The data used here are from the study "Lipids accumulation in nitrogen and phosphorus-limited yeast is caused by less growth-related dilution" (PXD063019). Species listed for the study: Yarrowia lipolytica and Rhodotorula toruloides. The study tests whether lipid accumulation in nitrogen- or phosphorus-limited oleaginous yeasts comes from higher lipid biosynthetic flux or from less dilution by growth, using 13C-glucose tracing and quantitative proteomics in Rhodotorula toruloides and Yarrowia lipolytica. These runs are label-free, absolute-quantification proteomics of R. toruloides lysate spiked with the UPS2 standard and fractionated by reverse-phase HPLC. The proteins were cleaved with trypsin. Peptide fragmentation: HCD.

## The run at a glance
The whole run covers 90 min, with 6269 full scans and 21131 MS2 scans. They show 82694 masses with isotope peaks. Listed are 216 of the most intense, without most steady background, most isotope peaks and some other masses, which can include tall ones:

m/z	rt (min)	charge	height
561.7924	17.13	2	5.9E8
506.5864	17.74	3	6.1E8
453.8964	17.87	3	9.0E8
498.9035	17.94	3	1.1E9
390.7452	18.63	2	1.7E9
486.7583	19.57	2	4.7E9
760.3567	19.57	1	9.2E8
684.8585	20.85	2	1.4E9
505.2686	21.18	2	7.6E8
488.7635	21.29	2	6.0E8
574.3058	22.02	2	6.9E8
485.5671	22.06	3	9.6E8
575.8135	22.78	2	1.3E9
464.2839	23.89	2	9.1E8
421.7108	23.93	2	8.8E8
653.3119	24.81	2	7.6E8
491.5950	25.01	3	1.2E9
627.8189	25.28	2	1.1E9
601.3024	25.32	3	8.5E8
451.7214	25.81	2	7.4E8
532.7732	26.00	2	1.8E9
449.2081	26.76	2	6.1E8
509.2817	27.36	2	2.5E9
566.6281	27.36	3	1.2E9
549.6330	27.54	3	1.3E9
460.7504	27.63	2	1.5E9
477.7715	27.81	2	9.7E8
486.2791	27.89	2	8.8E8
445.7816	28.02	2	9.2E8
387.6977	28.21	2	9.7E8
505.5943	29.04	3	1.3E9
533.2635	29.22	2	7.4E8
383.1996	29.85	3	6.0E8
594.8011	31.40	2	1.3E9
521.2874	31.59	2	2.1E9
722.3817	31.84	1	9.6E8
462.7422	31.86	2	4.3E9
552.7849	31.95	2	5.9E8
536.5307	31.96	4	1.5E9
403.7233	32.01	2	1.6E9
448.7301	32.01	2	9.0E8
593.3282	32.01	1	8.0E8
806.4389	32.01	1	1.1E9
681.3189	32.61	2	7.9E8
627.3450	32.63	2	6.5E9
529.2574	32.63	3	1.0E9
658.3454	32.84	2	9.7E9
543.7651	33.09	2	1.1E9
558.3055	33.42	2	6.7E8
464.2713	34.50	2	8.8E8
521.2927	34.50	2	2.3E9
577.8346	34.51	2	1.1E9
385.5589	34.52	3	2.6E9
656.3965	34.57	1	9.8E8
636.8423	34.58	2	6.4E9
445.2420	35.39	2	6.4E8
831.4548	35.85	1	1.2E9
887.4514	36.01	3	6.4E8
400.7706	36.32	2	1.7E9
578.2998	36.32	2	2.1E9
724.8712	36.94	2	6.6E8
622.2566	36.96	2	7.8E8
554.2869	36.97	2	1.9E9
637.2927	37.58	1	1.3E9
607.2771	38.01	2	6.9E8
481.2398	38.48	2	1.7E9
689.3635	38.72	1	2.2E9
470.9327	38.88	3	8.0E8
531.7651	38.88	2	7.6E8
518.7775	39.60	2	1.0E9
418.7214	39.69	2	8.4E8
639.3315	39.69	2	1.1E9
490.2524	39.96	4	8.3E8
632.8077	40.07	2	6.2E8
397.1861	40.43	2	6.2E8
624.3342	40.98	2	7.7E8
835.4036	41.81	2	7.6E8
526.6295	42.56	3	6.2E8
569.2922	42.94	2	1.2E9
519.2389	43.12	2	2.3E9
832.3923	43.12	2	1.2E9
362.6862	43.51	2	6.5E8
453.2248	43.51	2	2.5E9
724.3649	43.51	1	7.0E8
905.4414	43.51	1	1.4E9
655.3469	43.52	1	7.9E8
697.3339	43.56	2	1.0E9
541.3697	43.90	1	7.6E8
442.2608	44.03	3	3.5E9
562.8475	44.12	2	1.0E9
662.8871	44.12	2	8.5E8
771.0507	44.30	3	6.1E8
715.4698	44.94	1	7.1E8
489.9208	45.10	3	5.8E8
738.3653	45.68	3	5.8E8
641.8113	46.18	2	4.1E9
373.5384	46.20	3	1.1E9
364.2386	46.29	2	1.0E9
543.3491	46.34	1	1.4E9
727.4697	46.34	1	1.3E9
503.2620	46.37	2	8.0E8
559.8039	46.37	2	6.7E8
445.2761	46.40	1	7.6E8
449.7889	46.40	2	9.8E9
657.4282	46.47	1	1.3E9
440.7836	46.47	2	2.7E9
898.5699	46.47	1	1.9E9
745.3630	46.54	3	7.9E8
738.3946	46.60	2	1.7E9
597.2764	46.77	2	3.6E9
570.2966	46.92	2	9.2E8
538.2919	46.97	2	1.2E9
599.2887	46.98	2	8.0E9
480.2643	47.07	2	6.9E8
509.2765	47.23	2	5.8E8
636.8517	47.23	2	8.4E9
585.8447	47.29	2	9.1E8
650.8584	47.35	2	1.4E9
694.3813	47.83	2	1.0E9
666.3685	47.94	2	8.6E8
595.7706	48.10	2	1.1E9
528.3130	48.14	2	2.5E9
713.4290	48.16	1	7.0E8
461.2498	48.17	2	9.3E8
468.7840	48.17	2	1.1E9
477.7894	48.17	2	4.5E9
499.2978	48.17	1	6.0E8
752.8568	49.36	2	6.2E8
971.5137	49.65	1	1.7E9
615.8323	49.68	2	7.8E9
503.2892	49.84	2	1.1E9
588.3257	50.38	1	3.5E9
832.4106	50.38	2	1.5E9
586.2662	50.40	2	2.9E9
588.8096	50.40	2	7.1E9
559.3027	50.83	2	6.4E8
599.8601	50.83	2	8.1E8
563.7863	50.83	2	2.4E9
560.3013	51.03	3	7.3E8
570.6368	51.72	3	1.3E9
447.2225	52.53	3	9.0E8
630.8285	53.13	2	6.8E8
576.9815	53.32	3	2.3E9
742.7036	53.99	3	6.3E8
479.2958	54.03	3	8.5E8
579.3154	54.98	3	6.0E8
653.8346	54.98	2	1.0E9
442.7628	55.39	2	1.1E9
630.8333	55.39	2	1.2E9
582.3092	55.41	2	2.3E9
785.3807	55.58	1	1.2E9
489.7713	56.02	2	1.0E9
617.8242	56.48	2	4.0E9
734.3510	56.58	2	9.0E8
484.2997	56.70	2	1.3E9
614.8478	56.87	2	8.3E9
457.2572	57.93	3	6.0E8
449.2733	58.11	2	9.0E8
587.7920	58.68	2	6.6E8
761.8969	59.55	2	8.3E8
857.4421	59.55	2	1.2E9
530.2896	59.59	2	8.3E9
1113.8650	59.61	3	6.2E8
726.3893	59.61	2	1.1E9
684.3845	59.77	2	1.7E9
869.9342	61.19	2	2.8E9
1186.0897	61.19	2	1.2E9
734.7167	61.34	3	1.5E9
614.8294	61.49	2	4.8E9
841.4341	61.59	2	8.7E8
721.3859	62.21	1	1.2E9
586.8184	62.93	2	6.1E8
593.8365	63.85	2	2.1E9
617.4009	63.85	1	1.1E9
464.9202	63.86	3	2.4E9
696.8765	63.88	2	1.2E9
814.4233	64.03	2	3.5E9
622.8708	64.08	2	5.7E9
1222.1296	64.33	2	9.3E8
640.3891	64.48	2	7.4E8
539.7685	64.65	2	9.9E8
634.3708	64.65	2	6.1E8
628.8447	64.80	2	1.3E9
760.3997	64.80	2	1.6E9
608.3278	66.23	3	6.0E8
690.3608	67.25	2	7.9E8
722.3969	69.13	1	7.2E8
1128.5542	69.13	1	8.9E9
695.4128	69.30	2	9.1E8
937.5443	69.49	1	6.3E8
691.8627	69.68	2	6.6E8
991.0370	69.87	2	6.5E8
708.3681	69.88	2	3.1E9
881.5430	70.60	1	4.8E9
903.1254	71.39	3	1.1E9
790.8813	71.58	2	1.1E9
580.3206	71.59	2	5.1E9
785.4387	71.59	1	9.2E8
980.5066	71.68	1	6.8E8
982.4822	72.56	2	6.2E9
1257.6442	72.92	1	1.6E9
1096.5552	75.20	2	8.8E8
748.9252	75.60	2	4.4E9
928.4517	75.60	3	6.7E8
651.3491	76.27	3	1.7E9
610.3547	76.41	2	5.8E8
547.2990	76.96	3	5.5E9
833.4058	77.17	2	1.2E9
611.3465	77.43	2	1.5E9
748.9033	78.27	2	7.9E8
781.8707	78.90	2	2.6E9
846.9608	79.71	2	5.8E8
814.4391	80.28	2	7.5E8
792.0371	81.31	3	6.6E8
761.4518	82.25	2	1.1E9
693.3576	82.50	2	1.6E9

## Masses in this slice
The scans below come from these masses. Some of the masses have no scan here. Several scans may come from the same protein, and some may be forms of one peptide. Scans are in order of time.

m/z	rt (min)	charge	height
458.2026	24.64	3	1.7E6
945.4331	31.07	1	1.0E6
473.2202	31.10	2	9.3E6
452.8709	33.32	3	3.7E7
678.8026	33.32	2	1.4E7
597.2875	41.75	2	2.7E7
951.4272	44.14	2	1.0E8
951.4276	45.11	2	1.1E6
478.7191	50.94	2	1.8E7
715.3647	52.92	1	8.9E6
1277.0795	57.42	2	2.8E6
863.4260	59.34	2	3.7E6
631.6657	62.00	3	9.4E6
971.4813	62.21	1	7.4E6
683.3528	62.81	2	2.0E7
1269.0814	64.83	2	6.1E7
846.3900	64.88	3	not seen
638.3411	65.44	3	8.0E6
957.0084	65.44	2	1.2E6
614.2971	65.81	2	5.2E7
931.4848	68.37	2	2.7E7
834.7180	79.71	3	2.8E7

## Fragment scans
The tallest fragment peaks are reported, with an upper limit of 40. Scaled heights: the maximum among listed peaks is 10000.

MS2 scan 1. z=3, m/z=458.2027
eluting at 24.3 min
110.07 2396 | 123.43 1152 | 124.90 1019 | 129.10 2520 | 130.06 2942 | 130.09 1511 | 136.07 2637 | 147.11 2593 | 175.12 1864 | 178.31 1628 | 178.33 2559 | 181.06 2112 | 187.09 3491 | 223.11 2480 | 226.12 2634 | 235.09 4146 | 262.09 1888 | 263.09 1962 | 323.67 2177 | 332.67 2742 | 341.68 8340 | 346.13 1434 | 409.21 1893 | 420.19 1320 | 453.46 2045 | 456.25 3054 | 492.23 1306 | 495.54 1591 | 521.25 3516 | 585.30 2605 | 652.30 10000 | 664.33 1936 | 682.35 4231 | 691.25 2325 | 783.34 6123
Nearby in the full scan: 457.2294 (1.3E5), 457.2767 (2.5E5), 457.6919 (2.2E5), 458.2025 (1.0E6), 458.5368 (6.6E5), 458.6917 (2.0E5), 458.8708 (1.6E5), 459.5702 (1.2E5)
Annotation: 147.11 is y1; 456.25 is y4; 585.30 is y5; 682.35 is y6; 341.68 is y6^2; 492.23 is y8^2; 420.19 is y10^3; 262.09 is b2; 691.25 is b5; 129.10 is y1-H2O; 130.09 is y1-NH3; 332.67 is y6-H2O^2; 110.07 is imm H
Likeliest peptide: NM[Oxidation]QWDPETAHK
Match confidence: 0.99

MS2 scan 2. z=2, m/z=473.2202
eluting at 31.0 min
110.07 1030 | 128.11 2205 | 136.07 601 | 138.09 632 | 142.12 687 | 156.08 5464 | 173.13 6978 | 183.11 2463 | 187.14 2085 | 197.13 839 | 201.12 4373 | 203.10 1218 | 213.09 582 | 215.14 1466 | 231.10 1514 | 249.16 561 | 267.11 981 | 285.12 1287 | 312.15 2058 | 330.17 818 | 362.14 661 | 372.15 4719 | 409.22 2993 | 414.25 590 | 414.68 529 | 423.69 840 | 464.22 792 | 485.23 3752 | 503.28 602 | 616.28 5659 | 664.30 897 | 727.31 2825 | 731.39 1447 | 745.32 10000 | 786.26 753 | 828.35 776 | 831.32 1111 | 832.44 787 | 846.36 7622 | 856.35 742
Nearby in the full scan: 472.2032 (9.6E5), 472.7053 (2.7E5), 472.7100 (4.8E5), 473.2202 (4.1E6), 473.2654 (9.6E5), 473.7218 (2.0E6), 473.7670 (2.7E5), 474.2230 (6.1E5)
Annotation: 156.08 is y1; 285.12 is y2; 372.15 is y3; 485.23 is y4; 616.28 is y5; 745.32 is y6; 846.36 is y7; 423.69 is y7^2; 201.12 is b2; 330.17 is b3; 267.11 is y2-H2O; 727.31 is y6-H2O; 828.35 is y7-H2O; 414.68 is y7-H2O^2; 183.11 is b2-H2O; 312.15 is b3-H2O; 173.13 is a2; 464.22 is precursor-H2O^2; 203.10 is int TE-CO; 213.09 is int TE-H2O; 231.10 is int TE; 362.14 is int TEM; 110.07 is imm H
Likeliest peptide: VTEMLSEH
Match confidence: 0.99

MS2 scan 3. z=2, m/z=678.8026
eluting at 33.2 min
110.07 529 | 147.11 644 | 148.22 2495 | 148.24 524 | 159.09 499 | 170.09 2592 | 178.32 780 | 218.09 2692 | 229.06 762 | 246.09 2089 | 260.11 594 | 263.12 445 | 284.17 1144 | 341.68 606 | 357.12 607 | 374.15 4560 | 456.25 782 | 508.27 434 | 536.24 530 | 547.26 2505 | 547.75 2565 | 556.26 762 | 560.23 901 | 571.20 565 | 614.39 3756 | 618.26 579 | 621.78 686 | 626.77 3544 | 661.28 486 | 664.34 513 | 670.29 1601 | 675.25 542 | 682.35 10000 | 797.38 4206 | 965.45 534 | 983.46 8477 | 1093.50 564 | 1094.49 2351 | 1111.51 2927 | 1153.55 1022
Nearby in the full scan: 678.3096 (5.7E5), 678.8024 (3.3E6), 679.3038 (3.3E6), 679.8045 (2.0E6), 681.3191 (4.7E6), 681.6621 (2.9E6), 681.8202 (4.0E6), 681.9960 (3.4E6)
Compared with scan 1, the neutral mass is about 16.00 Da lighter. Shared peaks include scan 1's y1, y4, y6 and y6^2. Moved by the same mass: scan 1's b2 to 246.09, b5 to 675.25.
Annotation: 147.11 is y1; 284.17 is y2; 456.25 is y4; 682.35 is y6; 341.68 is y6^2; 797.38 is y7; 983.46 is y8; 1111.51 is y9; 556.26 is y9^2; 621.78 is y10^2; 246.09 is b2; 374.15 is b3; 560.23 is b4; 675.25 is b5; 664.34 is y6-H2O; 965.45 is y8-H2O; 1093.50 is y9-H2O; 1094.49 is y9-NH3; 547.26 is y9-H2O^2; 547.75 is y9-NH3^2; 229.06 is b2-NH3; 357.12 is b3-NH3; 218.09 is a2; 670.29 is precursor-NH3^2; 260.11 is int MQ; 536.24 is int PETAH; 110.07 is imm H; 159.09 is imm W
Likeliest peptide: NMQWDPETAHK
Match confidence: 0.99

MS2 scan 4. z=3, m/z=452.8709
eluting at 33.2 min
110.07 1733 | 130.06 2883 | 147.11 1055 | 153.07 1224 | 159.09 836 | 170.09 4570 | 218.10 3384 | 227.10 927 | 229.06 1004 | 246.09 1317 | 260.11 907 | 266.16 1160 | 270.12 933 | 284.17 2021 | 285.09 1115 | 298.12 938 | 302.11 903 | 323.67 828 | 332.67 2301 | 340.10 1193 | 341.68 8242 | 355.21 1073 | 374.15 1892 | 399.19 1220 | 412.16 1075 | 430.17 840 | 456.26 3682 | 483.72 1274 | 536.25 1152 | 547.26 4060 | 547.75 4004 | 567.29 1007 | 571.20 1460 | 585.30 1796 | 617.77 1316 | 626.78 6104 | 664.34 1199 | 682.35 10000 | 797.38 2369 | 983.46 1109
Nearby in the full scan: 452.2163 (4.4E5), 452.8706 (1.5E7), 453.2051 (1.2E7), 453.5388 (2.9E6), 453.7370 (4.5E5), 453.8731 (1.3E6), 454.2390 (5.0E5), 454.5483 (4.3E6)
Same neutral mass as scan 3, in a different charge state and at about the same time. The peaks in common include that scan's b3, y1, y2, y4, y6, y6^2, y7 and y8.
Annotation: 147.11 is y1; 284.17 is y2; 355.21 is y3; 456.26 is y4; 585.30 is y5; 682.35 is y6; 341.68 is y6^2; 797.38 is y7; 399.19 is y7^2; 983.46 is y8; 246.09 is b2; 374.15 is b3; 266.16 is y2-H2O; 567.29 is y5-H2O; 664.34 is y6-H2O; 332.67 is y6-H2O^2; 483.72 is y8-NH3^2; 547.26 is y9-H2O^2; 547.75 is y9-NH3^2; 229.06 is b2-NH3; 218.10 is a2; 227.10 is int PE; 260.11 is int MQ; 302.11 is int WD; 430.17 is int QWD; 536.25 is int PETAH; 110.07 is imm H; 159.09 is imm W
Likeliest peptide: NMQWDPETAHK
Match confidence: 0.99

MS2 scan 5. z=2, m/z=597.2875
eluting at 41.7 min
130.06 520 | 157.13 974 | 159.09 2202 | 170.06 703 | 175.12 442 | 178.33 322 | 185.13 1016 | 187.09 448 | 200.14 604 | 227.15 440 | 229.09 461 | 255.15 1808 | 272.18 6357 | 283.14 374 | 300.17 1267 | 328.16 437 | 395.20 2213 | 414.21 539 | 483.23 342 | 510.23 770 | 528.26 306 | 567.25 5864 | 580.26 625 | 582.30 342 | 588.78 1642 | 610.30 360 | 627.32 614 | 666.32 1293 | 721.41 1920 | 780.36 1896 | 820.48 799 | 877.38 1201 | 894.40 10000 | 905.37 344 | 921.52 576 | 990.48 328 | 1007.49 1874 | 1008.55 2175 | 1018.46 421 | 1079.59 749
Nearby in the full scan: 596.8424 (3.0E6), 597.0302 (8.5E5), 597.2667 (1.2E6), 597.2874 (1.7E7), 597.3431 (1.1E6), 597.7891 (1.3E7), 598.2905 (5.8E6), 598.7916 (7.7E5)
Annotation: 175.12 is y1; 395.20 is y3; 510.23 is y4; 567.25 is y5; 666.32 is y6; 780.36 is y7; 894.40 is y8; 1007.49 is y9; 300.17 is b2; 414.21 is b3; 528.26 is b4; 627.32 is b5; 877.38 is y8-NH3; 610.30 is b5-NH3; 272.18 is a2; 588.78 is precursor-NH3^2; 229.09 is int NN; 328.16 is int NNV; 159.09 is imm W
Likeliest peptide: WINNVGN[Deamidated]GYR
Match confidence: 0.99

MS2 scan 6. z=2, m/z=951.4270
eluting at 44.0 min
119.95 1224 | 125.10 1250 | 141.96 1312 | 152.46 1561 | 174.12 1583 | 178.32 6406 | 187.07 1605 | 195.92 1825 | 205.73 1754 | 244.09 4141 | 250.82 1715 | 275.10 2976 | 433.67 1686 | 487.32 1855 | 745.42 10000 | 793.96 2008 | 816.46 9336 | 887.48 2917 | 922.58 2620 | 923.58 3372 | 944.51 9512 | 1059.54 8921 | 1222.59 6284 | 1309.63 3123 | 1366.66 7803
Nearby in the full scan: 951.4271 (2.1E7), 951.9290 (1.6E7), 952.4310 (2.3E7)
Annotation: 487.32 is y5; 745.42 is y9; 816.46 is y10; 887.48 is y11; 944.51 is y12; 1059.54 is y13; 1222.59 is y14; 1309.63 is y15; 1366.66 is y16; 275.10 is b2-H2O; 187.07 is int GE; 244.09 is int GGE
Likeliest peptide: EYGGEGSYDGAAGGGSGGILK
Match confidence: 0.90

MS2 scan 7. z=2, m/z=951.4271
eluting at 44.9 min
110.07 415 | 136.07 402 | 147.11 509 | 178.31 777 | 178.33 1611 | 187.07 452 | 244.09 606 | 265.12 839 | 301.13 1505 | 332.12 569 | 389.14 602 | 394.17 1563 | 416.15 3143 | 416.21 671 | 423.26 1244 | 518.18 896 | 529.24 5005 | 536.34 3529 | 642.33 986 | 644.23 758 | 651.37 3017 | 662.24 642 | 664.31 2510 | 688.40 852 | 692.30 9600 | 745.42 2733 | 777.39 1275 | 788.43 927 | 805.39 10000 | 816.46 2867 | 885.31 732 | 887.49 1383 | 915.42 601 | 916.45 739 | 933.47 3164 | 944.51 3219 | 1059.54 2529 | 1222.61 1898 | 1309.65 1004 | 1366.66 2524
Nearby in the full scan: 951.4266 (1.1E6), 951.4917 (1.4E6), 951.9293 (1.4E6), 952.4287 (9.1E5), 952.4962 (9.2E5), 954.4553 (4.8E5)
The same precursor as scan 6. Shared peaks include scan 6's y9, y10, y11, y12, y13, y14, y15 and y16.
Annotation: 147.11 is y1; 688.40 is y8; 745.42 is y9; 816.46 is y10; 887.49 is y11; 944.51 is y12; 1059.54 is y13; 1222.61 is y14; 1309.65 is y15; 1366.66 is y16; 805.39 is y19^2; 332.12 is b3-H2O; 389.14 is b4-H2O; 518.18 is b5-H2O; 662.24 is b7-H2O; 265.12 is a2; 244.09 is int GGE; 136.07 is imm Y
Likeliest peptide: EYGGEGSYDGAAGGGSGGILK
Match confidence: 0.99

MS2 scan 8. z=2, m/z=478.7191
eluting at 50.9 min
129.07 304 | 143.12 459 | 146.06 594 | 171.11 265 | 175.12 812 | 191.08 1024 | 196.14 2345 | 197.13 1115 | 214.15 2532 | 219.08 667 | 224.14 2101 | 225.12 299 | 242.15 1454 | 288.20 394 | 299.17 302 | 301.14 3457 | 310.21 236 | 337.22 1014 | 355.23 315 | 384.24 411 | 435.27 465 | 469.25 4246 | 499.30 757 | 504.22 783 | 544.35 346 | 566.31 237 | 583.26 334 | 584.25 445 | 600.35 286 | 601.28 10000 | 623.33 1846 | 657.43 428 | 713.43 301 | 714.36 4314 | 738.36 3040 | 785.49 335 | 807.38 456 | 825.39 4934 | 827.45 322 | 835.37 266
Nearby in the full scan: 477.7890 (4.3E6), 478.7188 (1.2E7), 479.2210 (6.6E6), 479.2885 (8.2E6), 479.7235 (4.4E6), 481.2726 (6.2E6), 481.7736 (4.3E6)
Annotation: 175.12 is y1; 288.20 is y2; 435.27 is y3; 566.31 is y4; 623.33 is y5; 738.36 is y6; 825.39 is y7; 219.08 is b2; 807.38 is y7-H2O; 191.08 is a2
Likeliest peptide: MSDGMFLR
Match confidence: 0.99

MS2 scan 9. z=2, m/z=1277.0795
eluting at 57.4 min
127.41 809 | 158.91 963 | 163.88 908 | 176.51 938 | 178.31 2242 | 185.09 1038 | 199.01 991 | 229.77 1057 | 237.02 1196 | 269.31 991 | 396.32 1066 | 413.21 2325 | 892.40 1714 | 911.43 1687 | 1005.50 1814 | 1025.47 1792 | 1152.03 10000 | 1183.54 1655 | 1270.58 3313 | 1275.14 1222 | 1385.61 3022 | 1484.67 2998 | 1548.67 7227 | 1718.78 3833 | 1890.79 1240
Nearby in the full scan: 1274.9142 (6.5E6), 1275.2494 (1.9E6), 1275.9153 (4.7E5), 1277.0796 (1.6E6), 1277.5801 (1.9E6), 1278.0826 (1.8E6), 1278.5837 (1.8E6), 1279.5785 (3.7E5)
Annotation: 911.43 is y7; 1025.47 is y8; 1183.54 is y10; 1270.58 is y11; 1385.61 is y12; 1548.67 is y13; 1718.78 is y15; 1152.03 is y21^2; 892.40 is b9; 1005.50 is b10; 1484.67 is y13-CH4SO; 185.09 is int SP
Likeliest peptide: YSPSVETAGIYDSSANLNQM[Oxidation]AYR
Match confidence: 0.90

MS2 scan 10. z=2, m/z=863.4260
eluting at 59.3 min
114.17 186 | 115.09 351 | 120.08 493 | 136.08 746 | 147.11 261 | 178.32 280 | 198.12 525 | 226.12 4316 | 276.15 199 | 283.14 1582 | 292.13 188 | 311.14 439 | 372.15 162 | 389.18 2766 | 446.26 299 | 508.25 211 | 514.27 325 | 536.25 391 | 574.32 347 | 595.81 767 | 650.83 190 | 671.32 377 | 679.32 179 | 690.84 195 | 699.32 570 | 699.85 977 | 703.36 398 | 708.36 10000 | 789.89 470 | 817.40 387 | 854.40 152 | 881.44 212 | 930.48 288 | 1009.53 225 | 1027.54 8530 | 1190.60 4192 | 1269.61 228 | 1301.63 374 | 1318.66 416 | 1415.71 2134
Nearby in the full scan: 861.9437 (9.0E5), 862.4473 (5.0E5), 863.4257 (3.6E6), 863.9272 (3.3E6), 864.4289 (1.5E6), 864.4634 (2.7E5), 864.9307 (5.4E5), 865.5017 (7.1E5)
Annotation: 147.11 is y1; 276.15 is y2; 446.26 is y4; 574.32 is y5; 703.36 is y6; 817.40 is y7; 930.48 is y8; 1027.54 is y9; 514.27 is y9^2; 1190.60 is y10; 595.81 is y10^2; 1318.66 is y11; 1415.71 is y12; 708.36 is y12^2; 789.89 is y13^2; 311.14 is b2; 536.25 is b4; 699.32 is b5; 1009.53 is y9-H2O; 1301.63 is y11-NH3; 650.83 is y11-H2O^2; 699.85 is y12-NH3^2; 283.14 is a2; 671.32 is a5; 198.12 is int PQ-CO; 226.12 is int PQ; 292.13 is int QY; 389.18 is int YPQ; 120.08 is imm F; 136.08 is imm Y
Likeliest peptide: FYPQYPLNEQGLEK
Match confidence: 0.99

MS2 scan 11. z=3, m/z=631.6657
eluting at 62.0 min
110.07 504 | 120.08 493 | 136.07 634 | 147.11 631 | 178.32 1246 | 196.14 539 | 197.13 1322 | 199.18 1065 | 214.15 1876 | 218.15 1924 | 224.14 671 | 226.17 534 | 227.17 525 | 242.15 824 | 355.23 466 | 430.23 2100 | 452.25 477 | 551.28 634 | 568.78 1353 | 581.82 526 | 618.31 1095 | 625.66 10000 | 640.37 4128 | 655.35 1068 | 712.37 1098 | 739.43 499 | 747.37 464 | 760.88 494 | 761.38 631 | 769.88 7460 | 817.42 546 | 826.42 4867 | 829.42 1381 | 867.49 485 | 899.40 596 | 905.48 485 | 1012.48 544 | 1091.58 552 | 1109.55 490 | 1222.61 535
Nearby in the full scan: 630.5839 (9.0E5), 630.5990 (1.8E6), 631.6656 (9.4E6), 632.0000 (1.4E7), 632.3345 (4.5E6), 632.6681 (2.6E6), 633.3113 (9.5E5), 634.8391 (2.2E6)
Annotation: 147.11 is y1; 218.15 is y2; 430.23 is y4; 640.37 is y6; 739.43 is y7; 867.49 is y8; 1091.58 is y10; 581.82 is y11^2; 655.35 is y12^2; 712.37 is y13^2; 769.88 is y14^2; 826.42 is y15^2; 551.28 is y15^3; 242.15 is b2; 355.23 is b3; 760.88 is y14-H2O^2; 761.38 is y14-NH3^2; 817.42 is y15-H2O^2; 224.14 is b2-H2O; 452.25 is b4-H2O; 568.78 is b10-H2O^2; 618.31 is b11-H2O^2; 829.42 is b15-H2O^2; 214.15 is a2; 625.66 is precursor-H2O^3; 197.13 is int VP; 199.18 is int LL-CO; 227.17 is int LL; 110.07 is imm H; 120.08 is imm F
Likeliest peptide: QLLN[Deamidated]NFASHQVPLPDAK
Match confidence: 0.85
Could also be: QLLNN[Deamidated]FASHQVPLPDAK (0.10)

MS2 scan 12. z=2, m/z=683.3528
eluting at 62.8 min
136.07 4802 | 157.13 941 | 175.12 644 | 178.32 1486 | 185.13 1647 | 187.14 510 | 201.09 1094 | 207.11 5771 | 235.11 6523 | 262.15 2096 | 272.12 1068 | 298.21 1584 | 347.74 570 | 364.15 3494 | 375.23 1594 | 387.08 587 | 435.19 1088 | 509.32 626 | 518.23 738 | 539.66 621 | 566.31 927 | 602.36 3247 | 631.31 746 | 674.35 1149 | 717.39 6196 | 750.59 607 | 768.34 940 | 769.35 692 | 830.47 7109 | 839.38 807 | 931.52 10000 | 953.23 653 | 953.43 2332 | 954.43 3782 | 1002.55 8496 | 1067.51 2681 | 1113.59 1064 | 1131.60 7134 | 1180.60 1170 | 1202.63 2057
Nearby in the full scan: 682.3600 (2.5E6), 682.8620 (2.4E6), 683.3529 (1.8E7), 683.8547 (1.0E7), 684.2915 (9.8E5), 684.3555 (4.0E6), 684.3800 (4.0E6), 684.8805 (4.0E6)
Annotation: 175.12 is y1; 262.15 is y2; 375.23 is y3; 602.36 is y5; 717.39 is y6; 830.47 is y7; 931.52 is y8; 1002.55 is y9; 1131.60 is y10; 566.31 is y10^2; 1202.63 is y11; 235.11 is b2; 364.15 is b3; 435.19 is b4; 1113.59 is y10-H2O; 518.23 is b5-H2O; 631.31 is b6-H2O; 207.11 is a2; 674.35 is precursor-H2O^2; 201.09 is int AE; 272.12 is int AEA; 136.07 is imm Y
Likeliest peptide: YAEATLDNLISR
Match confidence: 0.99

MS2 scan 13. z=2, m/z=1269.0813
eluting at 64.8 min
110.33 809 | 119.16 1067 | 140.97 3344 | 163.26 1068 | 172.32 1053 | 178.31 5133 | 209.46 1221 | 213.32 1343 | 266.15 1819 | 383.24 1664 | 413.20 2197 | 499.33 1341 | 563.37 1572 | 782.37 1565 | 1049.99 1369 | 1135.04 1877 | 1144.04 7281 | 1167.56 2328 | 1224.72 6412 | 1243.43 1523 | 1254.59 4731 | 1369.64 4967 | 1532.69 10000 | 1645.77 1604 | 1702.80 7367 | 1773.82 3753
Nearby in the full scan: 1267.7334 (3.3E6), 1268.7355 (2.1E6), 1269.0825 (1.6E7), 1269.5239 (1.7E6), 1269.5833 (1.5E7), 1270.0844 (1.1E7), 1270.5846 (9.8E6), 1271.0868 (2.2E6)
Relative to scan 9, the neutral mass is about 16.00 Da lighter. Shifted by that mass: scan 9's y10 to 1167.56, y11 to 1254.59, y12 to 1369.64, y13 to 1532.69, y15 to 1702.80.
Annotation: 782.37 is y6; 1167.56 is y10; 1254.59 is y11; 1369.64 is y12; 1532.69 is y13; 1645.77 is y14; 1702.80 is y15; 1773.82 is y16; 1144.04 is y21^2; 1135.04 is y21-H2O^2; 413.20 is int PSVE
Likeliest peptide: YSPSVETAGIYDSSANLNQMAYR
Match confidence: 0.90

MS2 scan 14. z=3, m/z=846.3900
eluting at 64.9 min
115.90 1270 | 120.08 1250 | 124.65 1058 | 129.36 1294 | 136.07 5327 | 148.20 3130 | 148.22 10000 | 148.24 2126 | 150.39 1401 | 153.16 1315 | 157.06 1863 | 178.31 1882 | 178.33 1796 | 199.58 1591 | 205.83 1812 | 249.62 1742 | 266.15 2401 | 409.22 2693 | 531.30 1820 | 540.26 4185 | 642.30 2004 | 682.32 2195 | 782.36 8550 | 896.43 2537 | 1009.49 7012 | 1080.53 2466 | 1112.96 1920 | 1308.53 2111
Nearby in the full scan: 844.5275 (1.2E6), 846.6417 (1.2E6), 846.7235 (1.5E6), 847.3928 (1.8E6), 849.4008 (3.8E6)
Annotation: 409.22 is y3; 540.26 is y4; 782.36 is y6; 1009.49 is y8; 1080.53 is y9; 136.07 is imm Y
Likeliest peptide: YSPSVETAGIYDSSANLNQMAYR
Match confidence: 0.60
Could also be: something else (0.40)

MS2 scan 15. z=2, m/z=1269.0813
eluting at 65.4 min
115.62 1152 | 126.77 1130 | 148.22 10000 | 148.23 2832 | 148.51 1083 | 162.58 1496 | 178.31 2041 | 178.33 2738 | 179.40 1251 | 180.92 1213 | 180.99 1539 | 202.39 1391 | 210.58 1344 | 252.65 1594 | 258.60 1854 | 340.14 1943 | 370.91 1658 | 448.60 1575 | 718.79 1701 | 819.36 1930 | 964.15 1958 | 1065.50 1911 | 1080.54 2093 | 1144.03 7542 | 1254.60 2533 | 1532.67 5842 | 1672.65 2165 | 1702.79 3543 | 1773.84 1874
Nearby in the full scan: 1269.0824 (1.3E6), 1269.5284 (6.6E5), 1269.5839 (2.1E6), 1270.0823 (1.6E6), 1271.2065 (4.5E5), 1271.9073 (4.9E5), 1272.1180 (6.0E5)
Same precursor as scan 13. Recurring here: scan 13's y11, y13, y15, y16 and y21^2.
Annotation: 1080.54 is y9; 1254.60 is y11; 1532.67 is y13; 1702.79 is y15; 1773.84 is y16; 1144.03 is y21^2
Likeliest peptide: YSPSVETAGIYDSSANLNQMAYR
Match confidence: 0.90

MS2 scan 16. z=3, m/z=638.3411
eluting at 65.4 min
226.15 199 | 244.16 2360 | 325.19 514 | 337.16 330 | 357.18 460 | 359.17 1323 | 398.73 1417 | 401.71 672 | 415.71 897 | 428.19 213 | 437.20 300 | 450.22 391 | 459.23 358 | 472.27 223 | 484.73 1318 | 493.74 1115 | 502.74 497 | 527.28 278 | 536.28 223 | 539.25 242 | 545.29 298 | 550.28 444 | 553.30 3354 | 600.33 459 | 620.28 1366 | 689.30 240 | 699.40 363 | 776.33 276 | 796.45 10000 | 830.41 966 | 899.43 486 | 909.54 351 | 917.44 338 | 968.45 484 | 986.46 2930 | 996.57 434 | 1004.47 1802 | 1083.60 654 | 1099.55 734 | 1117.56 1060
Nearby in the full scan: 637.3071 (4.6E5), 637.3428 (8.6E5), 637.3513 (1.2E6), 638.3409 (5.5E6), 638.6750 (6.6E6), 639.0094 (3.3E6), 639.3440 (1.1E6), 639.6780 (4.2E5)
Annotation: 244.16 is y2; 472.27 is y4; 600.33 is y5; 699.40 is y6; 796.45 is y7; 398.73 is y7^2; 909.54 is y8; 996.57 is y9; 1083.60 is y10; 337.16 is b3; 620.28 is b6; 359.17 is b7^2; 830.41 is b8; 415.71 is b8^2; 917.44 is b9; 459.23 is b9^2; 1004.47 is b10; 502.74 is b10^2; 1117.56 is b11; 226.15 is y2-H2O; 899.43 is b9-H2O; 450.22 is b9-H2O^2; 986.46 is b10-H2O; 493.74 is b10-H2O^2; 1099.55 is b11-H2O; 550.28 is b11-H2O^2; 325.19 is int PVQ; 357.18 is int QLD; 553.30 is int PVQLD
Likeliest peptide: AQHPDAPLSSLPVQLDPK
Match confidence: 0.99

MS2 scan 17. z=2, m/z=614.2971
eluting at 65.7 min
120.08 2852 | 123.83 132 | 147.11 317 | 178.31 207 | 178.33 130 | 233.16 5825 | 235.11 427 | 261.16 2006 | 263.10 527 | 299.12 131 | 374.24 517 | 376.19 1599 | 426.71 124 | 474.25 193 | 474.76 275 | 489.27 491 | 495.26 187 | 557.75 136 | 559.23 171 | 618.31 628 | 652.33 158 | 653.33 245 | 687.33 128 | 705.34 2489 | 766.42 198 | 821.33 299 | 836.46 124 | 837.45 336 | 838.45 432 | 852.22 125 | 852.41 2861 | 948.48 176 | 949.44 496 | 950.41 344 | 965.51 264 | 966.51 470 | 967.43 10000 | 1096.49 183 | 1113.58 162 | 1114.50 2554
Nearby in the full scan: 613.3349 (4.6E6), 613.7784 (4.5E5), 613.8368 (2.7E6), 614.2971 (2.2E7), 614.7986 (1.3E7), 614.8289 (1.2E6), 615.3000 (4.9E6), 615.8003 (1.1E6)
Annotation: 147.11 is y1; 374.24 is y3; 489.27 is y4; 618.31 is y5; 705.34 is y6; 852.41 is y7; 426.71 is y7^2; 967.43 is y8; 1114.50 is y9; 557.75 is y9^2; 261.16 is b2; 376.19 is b3; 687.33 is y6-H2O; 950.41 is y8-NH3; 1096.49 is y9-H2O; 233.16 is a2; 235.11 is int FS; 263.10 is int FD; 120.08 is imm F
Likeliest peptide: LFDFSEDNLK
Match confidence: 0.99

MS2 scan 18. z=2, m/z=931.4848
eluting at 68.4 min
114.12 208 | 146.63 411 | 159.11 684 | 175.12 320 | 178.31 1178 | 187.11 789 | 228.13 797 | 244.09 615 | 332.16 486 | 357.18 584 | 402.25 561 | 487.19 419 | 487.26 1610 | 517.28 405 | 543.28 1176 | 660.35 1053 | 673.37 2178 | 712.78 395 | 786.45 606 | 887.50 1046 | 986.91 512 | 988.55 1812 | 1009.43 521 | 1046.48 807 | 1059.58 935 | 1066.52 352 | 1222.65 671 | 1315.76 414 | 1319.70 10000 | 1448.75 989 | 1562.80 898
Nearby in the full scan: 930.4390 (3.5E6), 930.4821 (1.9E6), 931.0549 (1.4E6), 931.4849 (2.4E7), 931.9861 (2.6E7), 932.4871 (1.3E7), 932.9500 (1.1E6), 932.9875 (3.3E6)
Annotation: 175.12 is y1; 402.25 is y3; 517.28 is y4; 673.37 is y6; 786.45 is y7; 887.50 is y8; 988.55 is y9; 1059.58 is y10; 1222.65 is y11; 1319.70 is y12; 660.35 is y12^2; 1448.75 is y13; 1562.80 is y14; 187.11 is b2; 543.28 is b5; 159.11 is a2; 228.13 is int LN; 244.09 is int NE; 332.16 is int PYA; 357.18 is int LNE
Likeliest peptide: SVLNEPYATTIGVDNLR
Match confidence: 0.99

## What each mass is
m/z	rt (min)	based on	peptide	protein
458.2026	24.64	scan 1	NM[Oxidation]QWDPETAHK	BY PROTMAP: gi|647398297|emb|CDR42071.1| RHTO0S06e09450g1_1 [Rhodosporidium toruloides] (A0A0K3CBI4)
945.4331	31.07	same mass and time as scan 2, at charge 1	VTEMLSEH	BY PROTMAP: gi|647398297|emb|CDR42071.1| RHTO0S06e09450g1_1 [Rhodosporidium toruloides] (A0A0K3CBI4)
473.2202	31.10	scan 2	VTEMLSEH	BY PROTMAP: gi|647398297|emb|CDR42071.1| RHTO0S06e09450g1_1 [Rhodosporidium toruloides] (A0A0K3CBI4)
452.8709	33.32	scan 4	NMQWDPETAHK	BY PROTMAP: gi|647398297|emb|CDR42071.1| RHTO0S06e09450g1_1 [Rhodosporidium toruloides] (A0A0K3CBI4)
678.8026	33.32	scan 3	NMQWDPETAHK	BY PROTMAP: gi|647398297|emb|CDR42071.1| RHTO0S06e09450g1_1 [Rhodosporidium toruloides] (A0A0K3CBI4)
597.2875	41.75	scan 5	WINNVGN[Deamidated]GYR	glucan 1,3-beta-glucosidase (A0A0K3C9I2)
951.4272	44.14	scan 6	EYGGEGSYDGAAGGGSGGILK	glucan 1,3-beta-glucosidase (A0A0K3C9I2)
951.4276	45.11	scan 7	EYGGEGSYDGAAGGGSGGILK	glucan 1,3-beta-glucosidase (A0A0K3C9I2)
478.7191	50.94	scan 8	MSDGMFLR	Isocitrate dehydrogenase [NAD] subunit 2, mitochondrial (A0A061AFQ9)
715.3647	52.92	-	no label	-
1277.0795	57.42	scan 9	YSPSVETAGIYDSSANLNQM[Oxidation]AYR	glucan 1,3-beta-glucosidase (A0A0K3C9I2)
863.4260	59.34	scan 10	FYPQYPLNEQGLEK	BY PROTMAP: gi|647398297|emb|CDR42071.1| RHTO0S06e09450g1_1 [Rhodosporidium toruloides] (A0A0K3CBI4)
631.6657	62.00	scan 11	QLLN[Deamidated]NFASHQVPLPDAK (site uncertain)	BY PROTMAP: gi|647398297|emb|CDR42071.1| RHTO0S06e09450g1_1 [Rhodosporidium toruloides] (A0A0K3CBI4)
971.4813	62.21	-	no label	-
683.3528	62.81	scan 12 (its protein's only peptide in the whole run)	YAEATLDNLISR	Uncharacterized protein (A0A0K3CCM3) (rests on one peptide)
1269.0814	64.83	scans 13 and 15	YSPSVETAGIYDSSANLNQMAYR	glucan 1,3-beta-glucosidase (A0A0K3C9I2)
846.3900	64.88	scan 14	YSPSVETAGIYDSSANLNQMAYR (uncertain)	glucan 1,3-beta-glucosidase (A0A0K3C9I2), if the peptide is right
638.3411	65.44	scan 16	AQHPDAPLSSLPVQLDPK	BY PROTMAP: gi|647398297|emb|CDR42071.1| RHTO0S06e09450g1_1 [Rhodosporidium toruloides] (A0A0K3CBI4)
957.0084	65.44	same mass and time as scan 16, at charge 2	AQHPDAPLSSLPVQLDPK	BY PROTMAP: gi|647398297|emb|CDR42071.1| RHTO0S06e09450g1_1 [Rhodosporidium toruloides] (A0A0K3CBI4)
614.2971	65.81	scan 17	LFDFSEDNLK	BY PROTMAP: gi|647398297|emb|CDR42071.1| RHTO0S06e09450g1_1 [Rhodosporidium toruloides] (A0A0K3CBI4)
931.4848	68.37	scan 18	SVLNEPYATTIGVDNLR	glucan 1,3-beta-glucosidase (A0A0K3C9I2)
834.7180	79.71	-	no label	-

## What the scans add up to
- Scans 1, 2, 3, 4, 10, 11, 16 and 17: 6 peptides of BY PROTMAP: gi|647398297|emb|CDR42071.1| RHTO0S06e09450g1_1 [Rhodosporidium toruloides] (FGENESH: predicted gene_3.560, A0A0K3CBI4). These scans cover residues 18-35, 145-158, 352-368, 389-398, 492-502 and 506-513 of its 866 residues.
- Scans 5, 6, 7, 9, 13, 15 and 18: 4 peptides of glucan 1,3-beta-glucosidase (FGENESH: predicted gene_4.41, A0A0K3C9I2). These scans cover residues 112-134, 152-172, 489-505 and 615-624 of its 948 residues. Scan 14 may belong here too.